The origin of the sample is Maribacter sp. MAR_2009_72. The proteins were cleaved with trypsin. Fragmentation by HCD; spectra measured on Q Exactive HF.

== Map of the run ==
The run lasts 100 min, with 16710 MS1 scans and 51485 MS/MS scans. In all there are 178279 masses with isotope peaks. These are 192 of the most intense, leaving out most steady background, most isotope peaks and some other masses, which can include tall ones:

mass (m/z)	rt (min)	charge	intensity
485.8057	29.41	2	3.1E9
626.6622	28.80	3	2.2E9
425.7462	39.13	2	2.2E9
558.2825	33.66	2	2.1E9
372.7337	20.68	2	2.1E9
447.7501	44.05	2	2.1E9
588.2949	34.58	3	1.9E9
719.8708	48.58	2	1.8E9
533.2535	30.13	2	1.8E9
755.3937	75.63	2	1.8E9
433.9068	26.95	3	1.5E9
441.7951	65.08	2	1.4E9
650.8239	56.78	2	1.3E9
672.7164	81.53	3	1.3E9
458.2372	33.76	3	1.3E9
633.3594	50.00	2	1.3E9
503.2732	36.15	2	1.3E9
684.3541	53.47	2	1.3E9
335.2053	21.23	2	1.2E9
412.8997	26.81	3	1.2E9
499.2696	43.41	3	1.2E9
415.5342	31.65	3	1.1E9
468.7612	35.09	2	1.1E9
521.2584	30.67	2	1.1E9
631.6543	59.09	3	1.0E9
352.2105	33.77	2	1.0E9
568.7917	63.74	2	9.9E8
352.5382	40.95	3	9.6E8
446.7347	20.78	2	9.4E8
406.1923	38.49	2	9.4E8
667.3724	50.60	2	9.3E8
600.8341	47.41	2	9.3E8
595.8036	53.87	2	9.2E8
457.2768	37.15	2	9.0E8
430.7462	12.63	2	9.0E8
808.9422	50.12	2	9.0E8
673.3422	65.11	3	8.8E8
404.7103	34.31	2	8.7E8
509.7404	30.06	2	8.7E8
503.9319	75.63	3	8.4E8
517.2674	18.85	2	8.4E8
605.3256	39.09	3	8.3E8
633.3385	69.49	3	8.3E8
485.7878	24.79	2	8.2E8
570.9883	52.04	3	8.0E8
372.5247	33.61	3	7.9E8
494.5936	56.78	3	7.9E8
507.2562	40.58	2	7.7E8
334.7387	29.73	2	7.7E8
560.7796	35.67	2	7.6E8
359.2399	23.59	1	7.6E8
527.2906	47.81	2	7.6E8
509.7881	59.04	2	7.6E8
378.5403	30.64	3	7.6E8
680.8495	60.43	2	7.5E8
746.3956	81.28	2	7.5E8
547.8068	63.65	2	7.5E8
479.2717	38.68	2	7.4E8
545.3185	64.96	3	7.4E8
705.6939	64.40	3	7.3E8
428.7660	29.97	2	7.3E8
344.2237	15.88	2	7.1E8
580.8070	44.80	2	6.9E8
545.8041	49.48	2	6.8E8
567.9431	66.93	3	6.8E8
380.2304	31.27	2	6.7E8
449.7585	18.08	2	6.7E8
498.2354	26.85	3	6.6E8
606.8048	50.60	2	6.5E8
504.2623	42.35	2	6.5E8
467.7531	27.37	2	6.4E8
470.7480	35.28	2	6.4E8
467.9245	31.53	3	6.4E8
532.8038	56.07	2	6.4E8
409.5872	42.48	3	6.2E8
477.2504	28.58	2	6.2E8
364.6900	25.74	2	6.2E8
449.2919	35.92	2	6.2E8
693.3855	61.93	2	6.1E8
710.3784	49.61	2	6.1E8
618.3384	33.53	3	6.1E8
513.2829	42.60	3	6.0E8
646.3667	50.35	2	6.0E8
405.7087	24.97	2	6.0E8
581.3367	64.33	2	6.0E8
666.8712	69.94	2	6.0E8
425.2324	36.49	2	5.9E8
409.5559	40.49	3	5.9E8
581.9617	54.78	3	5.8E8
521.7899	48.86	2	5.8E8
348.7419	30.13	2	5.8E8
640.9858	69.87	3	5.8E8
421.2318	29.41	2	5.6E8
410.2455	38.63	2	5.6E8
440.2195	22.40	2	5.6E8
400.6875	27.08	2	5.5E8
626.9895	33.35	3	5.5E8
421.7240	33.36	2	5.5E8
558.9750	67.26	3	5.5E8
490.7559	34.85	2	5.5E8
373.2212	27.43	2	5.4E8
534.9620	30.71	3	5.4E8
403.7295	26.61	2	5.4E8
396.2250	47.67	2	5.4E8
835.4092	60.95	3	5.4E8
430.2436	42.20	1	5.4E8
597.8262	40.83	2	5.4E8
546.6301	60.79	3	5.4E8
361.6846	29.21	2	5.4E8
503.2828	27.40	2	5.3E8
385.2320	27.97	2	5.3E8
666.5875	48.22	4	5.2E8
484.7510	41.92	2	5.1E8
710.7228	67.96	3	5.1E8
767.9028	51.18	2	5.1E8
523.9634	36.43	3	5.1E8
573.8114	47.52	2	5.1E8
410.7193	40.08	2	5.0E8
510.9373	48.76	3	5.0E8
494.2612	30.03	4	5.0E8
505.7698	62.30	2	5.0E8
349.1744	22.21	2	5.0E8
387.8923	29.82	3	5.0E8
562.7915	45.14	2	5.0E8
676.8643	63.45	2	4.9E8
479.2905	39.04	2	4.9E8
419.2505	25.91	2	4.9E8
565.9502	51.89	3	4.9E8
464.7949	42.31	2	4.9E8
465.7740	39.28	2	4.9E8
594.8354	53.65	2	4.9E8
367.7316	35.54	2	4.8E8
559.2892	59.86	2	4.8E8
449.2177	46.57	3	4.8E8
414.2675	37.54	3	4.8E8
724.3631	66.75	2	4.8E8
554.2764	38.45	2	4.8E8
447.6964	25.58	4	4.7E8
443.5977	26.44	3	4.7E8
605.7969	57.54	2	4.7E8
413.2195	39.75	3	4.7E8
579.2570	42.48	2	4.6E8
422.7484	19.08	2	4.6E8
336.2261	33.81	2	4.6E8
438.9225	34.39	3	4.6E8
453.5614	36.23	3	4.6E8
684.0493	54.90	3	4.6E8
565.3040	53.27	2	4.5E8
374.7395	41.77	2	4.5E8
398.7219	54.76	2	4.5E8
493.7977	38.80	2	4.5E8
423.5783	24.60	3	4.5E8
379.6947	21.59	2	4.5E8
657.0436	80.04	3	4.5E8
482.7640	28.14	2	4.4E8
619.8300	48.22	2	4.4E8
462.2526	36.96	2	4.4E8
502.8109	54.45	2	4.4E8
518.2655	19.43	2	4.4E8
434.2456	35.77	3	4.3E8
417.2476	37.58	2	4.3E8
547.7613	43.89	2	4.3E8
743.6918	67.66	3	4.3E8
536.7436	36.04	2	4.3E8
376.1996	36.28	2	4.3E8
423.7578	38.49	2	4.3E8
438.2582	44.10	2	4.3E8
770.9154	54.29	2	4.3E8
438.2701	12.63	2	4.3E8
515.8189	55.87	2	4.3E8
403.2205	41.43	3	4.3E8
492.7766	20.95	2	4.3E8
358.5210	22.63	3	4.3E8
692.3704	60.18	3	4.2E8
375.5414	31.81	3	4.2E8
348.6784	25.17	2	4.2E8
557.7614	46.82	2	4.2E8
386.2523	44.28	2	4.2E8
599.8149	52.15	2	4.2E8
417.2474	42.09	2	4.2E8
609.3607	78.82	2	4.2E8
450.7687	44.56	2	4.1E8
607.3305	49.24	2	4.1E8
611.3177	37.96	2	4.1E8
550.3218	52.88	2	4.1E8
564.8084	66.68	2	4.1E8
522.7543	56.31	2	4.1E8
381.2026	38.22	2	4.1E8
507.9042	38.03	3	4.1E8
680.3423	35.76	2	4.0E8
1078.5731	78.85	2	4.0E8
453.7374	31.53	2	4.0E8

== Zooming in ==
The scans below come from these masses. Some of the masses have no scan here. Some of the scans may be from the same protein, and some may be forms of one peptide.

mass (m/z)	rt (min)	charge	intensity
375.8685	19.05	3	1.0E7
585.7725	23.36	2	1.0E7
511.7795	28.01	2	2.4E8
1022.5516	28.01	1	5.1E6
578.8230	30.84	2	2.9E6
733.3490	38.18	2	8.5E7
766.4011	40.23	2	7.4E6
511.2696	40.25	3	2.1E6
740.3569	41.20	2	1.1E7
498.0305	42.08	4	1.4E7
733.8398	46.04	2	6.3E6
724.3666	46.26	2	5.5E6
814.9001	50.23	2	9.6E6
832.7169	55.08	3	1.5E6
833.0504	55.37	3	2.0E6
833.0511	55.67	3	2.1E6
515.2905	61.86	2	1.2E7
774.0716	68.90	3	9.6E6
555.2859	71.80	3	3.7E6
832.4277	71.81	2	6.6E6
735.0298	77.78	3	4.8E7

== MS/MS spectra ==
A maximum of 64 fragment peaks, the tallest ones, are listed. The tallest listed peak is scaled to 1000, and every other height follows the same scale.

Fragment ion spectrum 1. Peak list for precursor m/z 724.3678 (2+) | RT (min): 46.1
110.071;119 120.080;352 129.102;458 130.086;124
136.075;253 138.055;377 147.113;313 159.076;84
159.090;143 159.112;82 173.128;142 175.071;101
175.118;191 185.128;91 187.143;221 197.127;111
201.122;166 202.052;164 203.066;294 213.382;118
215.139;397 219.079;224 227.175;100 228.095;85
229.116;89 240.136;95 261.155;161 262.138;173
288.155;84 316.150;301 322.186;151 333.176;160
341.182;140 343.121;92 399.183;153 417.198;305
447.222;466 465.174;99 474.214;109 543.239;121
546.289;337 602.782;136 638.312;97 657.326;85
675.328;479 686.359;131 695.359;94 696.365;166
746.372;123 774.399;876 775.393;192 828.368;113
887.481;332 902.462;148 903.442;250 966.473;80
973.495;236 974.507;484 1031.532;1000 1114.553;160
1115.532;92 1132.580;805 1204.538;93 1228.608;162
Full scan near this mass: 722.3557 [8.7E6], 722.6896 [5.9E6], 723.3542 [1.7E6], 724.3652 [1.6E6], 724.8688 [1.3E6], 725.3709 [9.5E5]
Peptide: SDITGSIVEVNADK, confident
Marked peaks:
147.113,y1+
262.138,y2+
333.176,y3+
447.222,y4+
546.289,y5+
675.328,y6+
774.399,y7+
887.481,y8+
974.507,y9+
1031.532,y10+
1132.580,y11+
203.066,b2+
316.150,b3+
417.198,b4+
474.214,b5+
129.102,y1-H2O+
130.086,y1-NH3+
657.326,y6-H2O+
399.183,b4-H2O+
543.239,b6-H2O+
175.071,a2+
288.155,a3+
159.076,int TG
173.128,int SI-CO
187.143,int IT-CO
197.127,int IT-H2O
201.122,int SI
215.139,int IT
229.116,int DI

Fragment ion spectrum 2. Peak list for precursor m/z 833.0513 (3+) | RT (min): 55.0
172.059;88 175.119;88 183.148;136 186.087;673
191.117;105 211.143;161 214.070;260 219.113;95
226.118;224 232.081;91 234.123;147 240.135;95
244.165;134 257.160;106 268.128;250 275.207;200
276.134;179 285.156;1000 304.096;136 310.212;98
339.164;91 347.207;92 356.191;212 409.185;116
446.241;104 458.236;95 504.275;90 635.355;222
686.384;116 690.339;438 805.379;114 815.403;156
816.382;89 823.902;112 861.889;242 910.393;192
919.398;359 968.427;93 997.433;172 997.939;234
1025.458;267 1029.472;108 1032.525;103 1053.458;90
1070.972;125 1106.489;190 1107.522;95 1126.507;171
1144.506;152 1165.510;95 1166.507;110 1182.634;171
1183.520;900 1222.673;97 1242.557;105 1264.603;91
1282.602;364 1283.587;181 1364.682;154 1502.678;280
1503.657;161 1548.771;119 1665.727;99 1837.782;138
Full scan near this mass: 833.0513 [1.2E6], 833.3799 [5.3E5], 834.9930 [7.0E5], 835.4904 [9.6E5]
Peptide: NAVAFGVN(+0.98)GYGYVGTGYDGENDKK isolated at M+1, probable
Marked peaks:
275.207,y2+
504.275,y4+
690.339,y6+
805.379,y7+
968.427,y8+
1025.458,y9+
1126.507,y10+
1183.520,y11+
1282.602,y12+
1502.678,y14+
1665.727,y15+
861.889,y16++
1837.782,y17+
919.398,y17++
997.433,y19++
1070.972,y20++
1106.489,y21++
186.087,b2+
285.156,b3+
356.191,b4+
1165.510,y11-H2O+
1166.507,y11-NH3+
910.393,y17-H2O++
268.128,b3-NH3+
339.164,b4-NH3+
257.160,a3+
191.117,int AF-CO
219.113,int AF
276.134,int AFG
997.939,y19++ isotope

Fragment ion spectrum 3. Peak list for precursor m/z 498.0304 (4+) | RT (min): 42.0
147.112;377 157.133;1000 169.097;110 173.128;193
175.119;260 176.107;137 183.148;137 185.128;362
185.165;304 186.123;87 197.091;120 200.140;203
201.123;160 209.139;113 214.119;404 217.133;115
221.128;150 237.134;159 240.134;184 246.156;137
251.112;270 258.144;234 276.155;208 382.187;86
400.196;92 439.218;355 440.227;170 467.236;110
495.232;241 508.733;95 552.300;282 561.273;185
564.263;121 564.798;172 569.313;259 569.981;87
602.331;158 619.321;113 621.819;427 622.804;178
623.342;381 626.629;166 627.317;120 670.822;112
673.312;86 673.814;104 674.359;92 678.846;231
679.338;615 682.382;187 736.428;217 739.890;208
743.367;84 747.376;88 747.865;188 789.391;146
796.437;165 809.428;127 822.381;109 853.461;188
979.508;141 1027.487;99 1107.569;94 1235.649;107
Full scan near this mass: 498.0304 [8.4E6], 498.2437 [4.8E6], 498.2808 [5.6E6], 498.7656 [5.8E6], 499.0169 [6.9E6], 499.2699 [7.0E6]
Peptide: ALVNIDKKQDQLALYEK, confident
Marked peaks:
147.112,y1+
276.155,y2+
439.218,y3+
552.300,y4+
623.342,y5+
736.428,y6+
979.508,y8+
1107.569,y9+
1235.649,y10+
682.382,y11++
739.890,y12++
796.437,y13++
853.461,y14++
569.313,y14+++
602.331,y15+++
185.128,b2+
258.144,y2-H2O+
157.133,a2+
Probably co-isolated: HVYVQKPLTHDIWEAR, 4+, precursor 498.77. Ions: y1+ 175.119, b2+ 237.134, y2+ 246.156, b3+ 400.196, y4+ 561.273, y5+ 674.359, y6+ 789.391

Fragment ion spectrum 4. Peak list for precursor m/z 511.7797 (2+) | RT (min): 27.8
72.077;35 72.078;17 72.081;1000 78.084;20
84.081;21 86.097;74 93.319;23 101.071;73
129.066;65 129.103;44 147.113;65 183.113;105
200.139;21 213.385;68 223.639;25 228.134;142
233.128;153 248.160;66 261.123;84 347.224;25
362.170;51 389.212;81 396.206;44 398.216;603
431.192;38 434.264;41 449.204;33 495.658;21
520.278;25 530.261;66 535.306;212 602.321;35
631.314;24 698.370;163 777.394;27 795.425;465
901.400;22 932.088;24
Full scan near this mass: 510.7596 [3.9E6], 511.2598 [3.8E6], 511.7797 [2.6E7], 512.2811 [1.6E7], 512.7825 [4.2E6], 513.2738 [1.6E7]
Peptide: GAVPYTSVTK, confident
Marked peaks:
147.113,y1+
248.160,y2+
347.224,y3+
434.264,y4+
535.306,y5+
698.370,y6+
795.425,y7+
398.216,y7++
129.066,b2+
228.134,b3+
129.103,y1-H2O+
389.212,y7-H2O++
101.071,a2+
200.139,a3+
233.128,int PY-CO
261.123,int PY
362.170,int PYT
449.204,int PYTS
72.081,immonium V
84.081,immonium K-NH3

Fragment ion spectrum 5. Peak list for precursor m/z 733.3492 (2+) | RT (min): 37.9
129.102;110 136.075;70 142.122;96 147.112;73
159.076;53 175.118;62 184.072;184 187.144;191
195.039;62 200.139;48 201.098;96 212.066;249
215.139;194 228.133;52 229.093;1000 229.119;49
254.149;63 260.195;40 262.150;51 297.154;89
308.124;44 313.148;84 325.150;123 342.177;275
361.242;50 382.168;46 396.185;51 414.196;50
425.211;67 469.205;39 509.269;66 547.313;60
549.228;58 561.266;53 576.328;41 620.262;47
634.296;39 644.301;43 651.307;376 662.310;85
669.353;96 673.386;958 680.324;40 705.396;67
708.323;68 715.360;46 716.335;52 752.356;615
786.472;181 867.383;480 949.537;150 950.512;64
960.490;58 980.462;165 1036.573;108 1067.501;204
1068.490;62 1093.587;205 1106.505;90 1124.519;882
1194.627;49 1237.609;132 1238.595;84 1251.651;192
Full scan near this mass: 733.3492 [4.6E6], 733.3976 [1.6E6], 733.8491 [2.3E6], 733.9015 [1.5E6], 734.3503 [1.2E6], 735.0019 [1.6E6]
Peptide: NNIGSIDTPEYSR, confident
Marked peaks:
175.118,y1+
262.150,y2+
425.211,y3+
651.307,y5+
752.356,y6+
867.383,y7+
980.462,y8+
1067.501,y9+
1124.519,y10+
1237.609,y11+
229.093,b2+
342.177,b3+
1106.505,y10-H2O+
212.066,b2-NH3+
325.150,b3-NH3+
382.168,b4-NH3+
469.205,b5-NH3+
201.098,a2+
200.139,int NI-CO
228.133,int NI
229.119,int ID
136.075,immonium Y

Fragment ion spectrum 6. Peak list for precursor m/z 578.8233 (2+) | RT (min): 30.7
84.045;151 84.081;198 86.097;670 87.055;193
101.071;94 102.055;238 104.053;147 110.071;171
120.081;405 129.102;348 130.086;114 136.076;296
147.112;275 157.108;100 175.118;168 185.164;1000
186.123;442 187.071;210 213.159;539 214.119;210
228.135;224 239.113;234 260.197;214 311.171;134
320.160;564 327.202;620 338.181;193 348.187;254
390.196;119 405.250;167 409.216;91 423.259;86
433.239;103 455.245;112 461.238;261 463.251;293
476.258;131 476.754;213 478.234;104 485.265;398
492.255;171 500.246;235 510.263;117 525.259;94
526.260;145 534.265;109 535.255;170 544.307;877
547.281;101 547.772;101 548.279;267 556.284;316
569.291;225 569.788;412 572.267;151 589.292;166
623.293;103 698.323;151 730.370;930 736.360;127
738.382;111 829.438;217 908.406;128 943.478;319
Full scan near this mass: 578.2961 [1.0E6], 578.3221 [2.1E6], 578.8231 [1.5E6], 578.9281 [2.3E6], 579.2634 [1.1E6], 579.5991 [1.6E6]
Peptide: VLNVGEPVNSK isolated at M+1, confident
Marked peaks:
147.112,y1+
348.187,y3+
544.307,y5+
730.370,y7+
829.438,y8+
943.478,y9+
213.159,b2+
327.202,b3+
129.102,y1-H2O+
130.086,y1-NH3+
185.164,a2+
311.171,int PVN
84.045,immonium E-H2O
84.081,immonium K-NH3
86.097,immonium L/I
87.055,immonium N
102.055,immonium E

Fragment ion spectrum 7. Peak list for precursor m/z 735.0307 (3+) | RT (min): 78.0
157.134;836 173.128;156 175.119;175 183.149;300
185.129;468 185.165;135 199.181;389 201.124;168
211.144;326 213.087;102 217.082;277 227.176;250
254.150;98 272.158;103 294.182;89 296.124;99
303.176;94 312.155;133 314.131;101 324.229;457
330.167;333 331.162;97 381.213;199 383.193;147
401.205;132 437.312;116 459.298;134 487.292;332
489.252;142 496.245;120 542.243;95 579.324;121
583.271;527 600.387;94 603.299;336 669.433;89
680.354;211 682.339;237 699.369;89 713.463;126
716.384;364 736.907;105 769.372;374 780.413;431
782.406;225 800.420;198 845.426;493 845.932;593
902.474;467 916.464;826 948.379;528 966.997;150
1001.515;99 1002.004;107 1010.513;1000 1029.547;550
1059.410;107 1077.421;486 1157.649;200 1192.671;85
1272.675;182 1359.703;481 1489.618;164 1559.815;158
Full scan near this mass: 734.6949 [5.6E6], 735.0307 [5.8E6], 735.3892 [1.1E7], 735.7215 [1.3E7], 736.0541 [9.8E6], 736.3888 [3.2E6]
Peptide: none found

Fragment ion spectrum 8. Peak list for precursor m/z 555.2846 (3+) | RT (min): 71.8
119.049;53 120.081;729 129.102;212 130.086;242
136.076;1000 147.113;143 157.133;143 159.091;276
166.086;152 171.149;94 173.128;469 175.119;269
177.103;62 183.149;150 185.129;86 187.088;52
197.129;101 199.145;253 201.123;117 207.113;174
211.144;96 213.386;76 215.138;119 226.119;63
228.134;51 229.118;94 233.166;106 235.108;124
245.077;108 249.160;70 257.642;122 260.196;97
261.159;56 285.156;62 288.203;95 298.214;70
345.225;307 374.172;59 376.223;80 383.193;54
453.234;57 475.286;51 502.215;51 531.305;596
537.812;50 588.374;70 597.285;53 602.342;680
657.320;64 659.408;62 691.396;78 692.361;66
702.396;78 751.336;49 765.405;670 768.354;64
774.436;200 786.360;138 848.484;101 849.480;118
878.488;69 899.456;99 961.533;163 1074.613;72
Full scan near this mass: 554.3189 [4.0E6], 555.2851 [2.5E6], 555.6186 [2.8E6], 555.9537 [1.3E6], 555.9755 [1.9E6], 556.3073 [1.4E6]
Peptide: VGQSGLDELYAWGIR, confident
Marked peaks:
175.119,y1+
288.203,y2+
345.225,y3+
531.305,y4+
602.342,y5+
765.405,y6+
878.488,y7+
285.156,b3+
657.320,b7+
786.360,b8+
899.456,b9+
257.642,y4-NH3++
768.354,b8-H2O+
129.102,a2+
201.123,int LD-CO
207.113,int YA-CO
229.118,int LD
235.108,int YA
245.077,int DE
136.076,immonium Y
159.091,immonium W

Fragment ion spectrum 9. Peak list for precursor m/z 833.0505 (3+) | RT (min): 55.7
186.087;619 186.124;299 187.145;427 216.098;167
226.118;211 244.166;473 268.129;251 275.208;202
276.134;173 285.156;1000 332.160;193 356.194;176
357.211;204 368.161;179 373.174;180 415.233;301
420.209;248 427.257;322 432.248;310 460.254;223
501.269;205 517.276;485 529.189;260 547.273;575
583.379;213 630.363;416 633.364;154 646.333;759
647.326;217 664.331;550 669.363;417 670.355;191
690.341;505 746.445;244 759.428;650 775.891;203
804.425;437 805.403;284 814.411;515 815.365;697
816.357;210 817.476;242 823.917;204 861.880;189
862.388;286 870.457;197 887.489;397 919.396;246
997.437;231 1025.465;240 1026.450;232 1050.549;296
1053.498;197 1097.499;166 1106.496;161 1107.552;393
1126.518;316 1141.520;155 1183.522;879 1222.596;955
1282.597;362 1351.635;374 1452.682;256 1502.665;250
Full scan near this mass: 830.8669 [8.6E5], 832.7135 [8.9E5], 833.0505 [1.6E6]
Peptide: NAVAFGVN(+0.98)GYGYVGTGYDGENDKK isolated at M+1, probable
Marked peaks:
275.208,y2+
690.341,y6+
1025.465,y9+
1183.522,y11+
1282.597,y12+
1502.665,y14+
861.880,y16++
919.396,y17++
997.437,y19++
1106.496,y21++
186.087,b2+
285.156,b3+
356.194,b4+
1097.499,y21-H2O++
268.129,b3-NH3+
216.098,int GTG
276.134,int AFG
862.388,y16++ isotope

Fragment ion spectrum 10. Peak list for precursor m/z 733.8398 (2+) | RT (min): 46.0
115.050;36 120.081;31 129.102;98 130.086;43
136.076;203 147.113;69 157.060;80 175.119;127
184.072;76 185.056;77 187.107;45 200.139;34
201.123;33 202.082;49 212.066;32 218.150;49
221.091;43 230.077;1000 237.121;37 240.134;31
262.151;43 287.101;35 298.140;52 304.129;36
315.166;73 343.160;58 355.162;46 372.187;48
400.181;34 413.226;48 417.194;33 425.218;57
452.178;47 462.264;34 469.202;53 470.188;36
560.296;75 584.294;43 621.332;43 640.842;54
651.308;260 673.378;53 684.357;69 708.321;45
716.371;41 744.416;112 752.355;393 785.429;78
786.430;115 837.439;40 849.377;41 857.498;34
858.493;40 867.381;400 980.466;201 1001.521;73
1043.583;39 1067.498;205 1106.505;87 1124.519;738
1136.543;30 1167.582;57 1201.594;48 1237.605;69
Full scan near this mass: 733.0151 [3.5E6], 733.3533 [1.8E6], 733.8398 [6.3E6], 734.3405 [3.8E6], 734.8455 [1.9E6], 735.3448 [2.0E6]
Against scan 5, the neutral mass is about 0.98 Da heavier. Recurring here: that scan's y2+, y5+, y6+, y7+, y8+, y9+, y10+ and y11+. Moved by the same mass: that scan's b2+ to 230.077, b3+ to 343.160.
Peptide: NN(+0.98)IGSIDTPEYSR, likely; else N(+0.98)NIGSIDTPEYSR, unlikely
Marked peaks for the first candidate:
175.119,y1+
262.151,y2+
651.308,y5+
752.355,y6+
867.381,y7+
980.466,y8+
1067.498,y9+
1124.519,y10+
1237.605,y11+
230.077,b2+
343.160,b3+
400.181,b4+
849.377,y7-H2O+
1106.505,y10-H2O+
212.066,b2-H2O+
469.202,b5-H2O+
470.188,b5-NH3+
202.082,a2+
315.166,a3+
372.187,a4+
201.123,int SI
417.194,int SIDT
136.076,immonium Y

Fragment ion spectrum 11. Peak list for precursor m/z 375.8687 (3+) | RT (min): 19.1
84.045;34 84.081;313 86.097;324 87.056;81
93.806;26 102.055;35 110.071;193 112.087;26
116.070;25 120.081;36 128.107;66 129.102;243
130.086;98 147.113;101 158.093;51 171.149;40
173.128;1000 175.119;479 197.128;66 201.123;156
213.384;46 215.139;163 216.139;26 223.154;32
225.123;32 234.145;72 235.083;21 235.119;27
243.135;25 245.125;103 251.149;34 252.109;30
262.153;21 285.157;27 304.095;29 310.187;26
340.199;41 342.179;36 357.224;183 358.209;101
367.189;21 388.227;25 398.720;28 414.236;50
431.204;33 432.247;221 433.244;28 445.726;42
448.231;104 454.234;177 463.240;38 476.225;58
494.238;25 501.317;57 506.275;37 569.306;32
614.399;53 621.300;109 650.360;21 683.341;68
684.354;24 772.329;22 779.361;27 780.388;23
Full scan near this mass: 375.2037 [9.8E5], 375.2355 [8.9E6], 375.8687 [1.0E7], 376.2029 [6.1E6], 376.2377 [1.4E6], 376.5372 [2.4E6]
Peptide: SIELNHPTSK, confident
Marked peaks:
147.113,y1+
234.145,y2+
432.247,y4+
569.306,y5+
285.157,y5++
683.341,y6+
342.179,y6++
398.720,y7++
463.240,y8++
201.123,b2+
129.102,y1-H2O+
130.086,y1-NH3+
414.236,y4-H2O+
454.234,y8-H2O++
173.128,a2+
215.139,int IE-CO
225.123,int IE-H2O
235.119,int HP
243.135,int IE
252.109,int NH
494.238,int ELNH
84.045,immonium E-H2O
84.081,immonium K-NH3
86.097,immonium L/I
87.056,immonium N
102.055,immonium E
110.071,immonium H

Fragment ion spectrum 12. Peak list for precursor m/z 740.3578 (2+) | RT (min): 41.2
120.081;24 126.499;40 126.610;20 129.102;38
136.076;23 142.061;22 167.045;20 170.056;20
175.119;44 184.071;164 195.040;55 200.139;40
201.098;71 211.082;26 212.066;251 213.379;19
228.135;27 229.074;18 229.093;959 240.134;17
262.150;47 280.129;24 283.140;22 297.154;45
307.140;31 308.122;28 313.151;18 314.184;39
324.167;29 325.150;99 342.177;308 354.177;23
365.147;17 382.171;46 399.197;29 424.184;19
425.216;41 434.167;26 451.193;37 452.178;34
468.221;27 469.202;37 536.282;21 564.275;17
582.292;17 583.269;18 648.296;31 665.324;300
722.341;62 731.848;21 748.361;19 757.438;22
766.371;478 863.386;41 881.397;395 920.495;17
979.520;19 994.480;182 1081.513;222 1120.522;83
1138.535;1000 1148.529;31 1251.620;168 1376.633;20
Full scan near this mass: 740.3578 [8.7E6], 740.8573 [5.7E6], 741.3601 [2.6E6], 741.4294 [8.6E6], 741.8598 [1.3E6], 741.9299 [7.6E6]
Compared with scan 5, the neutral mass is about 14.02 Da heavier. Shared peaks include that scan's b2+, b3+, y1+, y2+ and y3+. Shifted by that mass: that scan's y5+ to 665.324, y6+ to 766.371, y7+ to 881.397, y8+ to 994.480, y9+ to 1081.513.
Peptide: NNIGSIDTPE(+14.02)YSR, probable
Marked peaks:
175.119,y1+
262.150,y2+
425.216,y3+
665.324,y5+
766.371,y6+
881.397,y7+
994.480,y8+
1081.513,y9+
1138.535,y10+
1251.620,y11+
229.093,b2+
342.177,b3+
399.197,b4+
648.296,y5-NH3+
748.361,y6-H2O+
863.386,y7-H2O+
1120.522,y10-H2O+
211.082,b2-H2O+
212.066,b2-NH3+
324.167,b3-H2O+
325.150,b3-NH3+
382.171,b4-NH3+
468.221,b5-H2O+
469.202,b5-NH3+
582.292,b6-NH3+
201.098,a2+
314.184,a3+
731.848,prec-NH3++
200.139,int NI-CO
228.135,int NI
136.076,immonium Y

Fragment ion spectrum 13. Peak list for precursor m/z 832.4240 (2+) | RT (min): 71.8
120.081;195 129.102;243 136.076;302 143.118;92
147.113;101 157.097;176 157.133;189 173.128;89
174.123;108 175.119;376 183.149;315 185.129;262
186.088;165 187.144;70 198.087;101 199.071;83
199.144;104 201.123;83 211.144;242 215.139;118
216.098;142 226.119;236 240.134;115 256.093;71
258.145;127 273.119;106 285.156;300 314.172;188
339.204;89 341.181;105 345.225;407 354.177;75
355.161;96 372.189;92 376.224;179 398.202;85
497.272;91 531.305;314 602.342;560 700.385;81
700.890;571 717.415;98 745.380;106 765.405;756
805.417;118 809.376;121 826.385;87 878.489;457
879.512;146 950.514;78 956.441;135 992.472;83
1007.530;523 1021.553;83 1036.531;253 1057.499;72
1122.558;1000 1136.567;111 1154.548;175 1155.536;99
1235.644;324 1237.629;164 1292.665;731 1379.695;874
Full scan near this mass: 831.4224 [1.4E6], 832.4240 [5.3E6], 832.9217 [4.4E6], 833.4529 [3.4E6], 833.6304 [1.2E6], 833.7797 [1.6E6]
Same neutral mass as scan 8, in a different charge state and at about the same time. Shared peaks include that scan's b3+, y1+, y3+, y4+, y5+, y6+ and y7+.
Peptide: VGQSGLDELYAWGIR, confident
Marked peaks:
175.119,y1+
345.225,y3+
531.305,y4+
602.342,y5+
765.405,y6+
878.489,y7+
1007.530,y8+
1122.558,y9+
1235.644,y10+
1292.665,y11+
1379.695,y12+
157.097,b2+
285.156,b3+
372.189,b4+
745.380,y13-H2O++
354.177,b4-H2O+
355.161,b4-NH3+
129.102,a2+
186.088,int GQ
198.087,int QS-H2O
216.098,int QS
240.134,int SGL-H2O
258.145,int SGL
273.119,int GQS
136.076,immonium Y

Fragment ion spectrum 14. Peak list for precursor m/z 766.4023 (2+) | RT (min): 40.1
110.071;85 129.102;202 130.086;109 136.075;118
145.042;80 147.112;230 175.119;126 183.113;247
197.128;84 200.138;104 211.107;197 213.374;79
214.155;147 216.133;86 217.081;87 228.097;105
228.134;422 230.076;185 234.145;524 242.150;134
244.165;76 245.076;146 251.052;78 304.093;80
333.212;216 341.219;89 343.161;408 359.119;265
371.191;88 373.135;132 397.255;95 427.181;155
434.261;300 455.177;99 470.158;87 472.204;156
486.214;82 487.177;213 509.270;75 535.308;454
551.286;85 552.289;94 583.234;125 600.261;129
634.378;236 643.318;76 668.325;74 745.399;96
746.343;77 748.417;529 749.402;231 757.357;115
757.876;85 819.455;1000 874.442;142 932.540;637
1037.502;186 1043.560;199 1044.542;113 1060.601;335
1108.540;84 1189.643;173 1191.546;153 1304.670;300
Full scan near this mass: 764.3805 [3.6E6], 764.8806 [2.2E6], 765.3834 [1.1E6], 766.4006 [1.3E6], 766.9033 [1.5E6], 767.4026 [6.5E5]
Peptide: INDEQLANVTTVSK, confident
Marked peaks:
147.112,y1+
234.145,y2+
333.212,y3+
434.261,y4+
535.308,y5+
634.378,y6+
748.417,y7+
819.455,y8+
932.540,y9+
1060.601,y10+
1189.643,y11+
1304.670,y12+
228.134,b2+
343.161,b3+
472.204,b4+
600.261,b5+
129.102,y1-H2O+
130.086,y1-NH3+
216.133,y2-H2O+
211.107,b2-NH3+
455.177,b4-NH3+
583.234,b5-NH3+
200.138,a2+
214.155,int QL-CO
217.081,int DE-CO
230.076,int ND
242.150,int QL
245.076,int DE
359.119,int NDE
371.191,int EQL
373.135,int DEQ
487.177,int NDEQ

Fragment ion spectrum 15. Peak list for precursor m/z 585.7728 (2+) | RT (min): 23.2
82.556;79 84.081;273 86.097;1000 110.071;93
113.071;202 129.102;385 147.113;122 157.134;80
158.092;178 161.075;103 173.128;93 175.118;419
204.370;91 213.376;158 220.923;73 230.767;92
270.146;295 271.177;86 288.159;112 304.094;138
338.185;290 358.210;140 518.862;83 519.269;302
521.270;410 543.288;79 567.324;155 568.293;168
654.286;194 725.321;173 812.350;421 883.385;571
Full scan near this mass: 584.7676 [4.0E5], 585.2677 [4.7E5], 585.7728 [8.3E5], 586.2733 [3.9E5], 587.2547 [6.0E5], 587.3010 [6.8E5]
Peptide: SSIASASNDYR, confident
Marked peaks:
175.118,y1+
338.185,y2+
654.286,y5+
725.321,y6+
812.350,y7+
883.385,y8+
288.159,b3+
158.092,y1-NH3+
270.146,b3-H2O+
86.097,immonium L/I

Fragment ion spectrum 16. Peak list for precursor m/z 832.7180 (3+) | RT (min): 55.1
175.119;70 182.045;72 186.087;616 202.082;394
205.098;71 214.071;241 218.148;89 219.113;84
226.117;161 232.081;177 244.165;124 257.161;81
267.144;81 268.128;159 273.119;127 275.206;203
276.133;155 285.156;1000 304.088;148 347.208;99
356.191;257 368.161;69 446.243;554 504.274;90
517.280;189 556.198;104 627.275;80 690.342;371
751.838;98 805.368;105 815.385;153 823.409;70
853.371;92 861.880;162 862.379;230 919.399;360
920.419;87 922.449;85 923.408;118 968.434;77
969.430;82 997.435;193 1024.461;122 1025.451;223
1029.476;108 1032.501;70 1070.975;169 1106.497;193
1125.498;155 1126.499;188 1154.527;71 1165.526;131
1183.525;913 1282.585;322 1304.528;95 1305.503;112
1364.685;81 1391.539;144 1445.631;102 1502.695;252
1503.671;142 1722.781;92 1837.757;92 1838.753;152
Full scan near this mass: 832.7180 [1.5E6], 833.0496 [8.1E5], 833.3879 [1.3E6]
Peptide: NAVAFGVN(+0.98)GYGYVGTGYDGENDKK, confident
Marked peaks:
275.206,y2+
504.274,y4+
690.342,y6+
805.368,y7+
968.434,y8+
1025.451,y9+
1126.499,y10+
1183.525,y11+
1282.585,y12+
1445.631,y13+
1502.695,y14+
751.838,y14++
1722.781,y16+
861.880,y16++
1837.757,y17+
919.399,y17++
997.435,y19++
1070.975,y20++
1106.497,y21++
186.087,b2+
285.156,b3+
356.191,b4+
1165.526,y11-H2O+
853.371,y16-NH3++
267.144,b3-H2O+
268.128,b3-NH3+
257.161,a3+
205.098,int FG
219.113,int AF
276.133,int AFG
862.379,y16++ isotope
969.430,y8+ isotope
1838.753,y17+ isotope

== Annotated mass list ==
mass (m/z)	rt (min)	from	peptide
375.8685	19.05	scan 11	SIELNHPTSK
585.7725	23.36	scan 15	SSIASASNDYR
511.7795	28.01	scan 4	GAVPYTSVTK
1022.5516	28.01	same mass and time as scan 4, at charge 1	GAVPYTSVTK
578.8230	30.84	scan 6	VLNVGEPVNSK isolated at M+1
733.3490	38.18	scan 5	NNIGSIDTPEYSR
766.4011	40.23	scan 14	INDEQLANVTTVSK
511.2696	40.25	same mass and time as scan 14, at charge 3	INDEQLANVTTVSK
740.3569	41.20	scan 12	NNIGSIDTPE(+14.02)YSR
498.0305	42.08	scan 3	ALVNIDKKQDQLALYEK
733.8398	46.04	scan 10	NN(+0.98)IGSIDTPEYSR (site uncertain)
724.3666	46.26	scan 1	SDITGSIVEVNADK
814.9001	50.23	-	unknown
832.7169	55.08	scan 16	NAVAFGVN(+0.98)GYGYVGTGYDGENDKK
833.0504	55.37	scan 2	NAVAFGVN(+0.98)GYGYVGTGYDGENDKK isolated at M+1
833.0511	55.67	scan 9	NAVAFGVN(+0.98)GYGYVGTGYDGENDKK isolated at M+1
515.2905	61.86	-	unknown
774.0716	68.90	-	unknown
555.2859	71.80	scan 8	VGQSGLDELYAWGIR
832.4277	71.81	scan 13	VGQSGLDELYAWGIR
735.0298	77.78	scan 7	unknown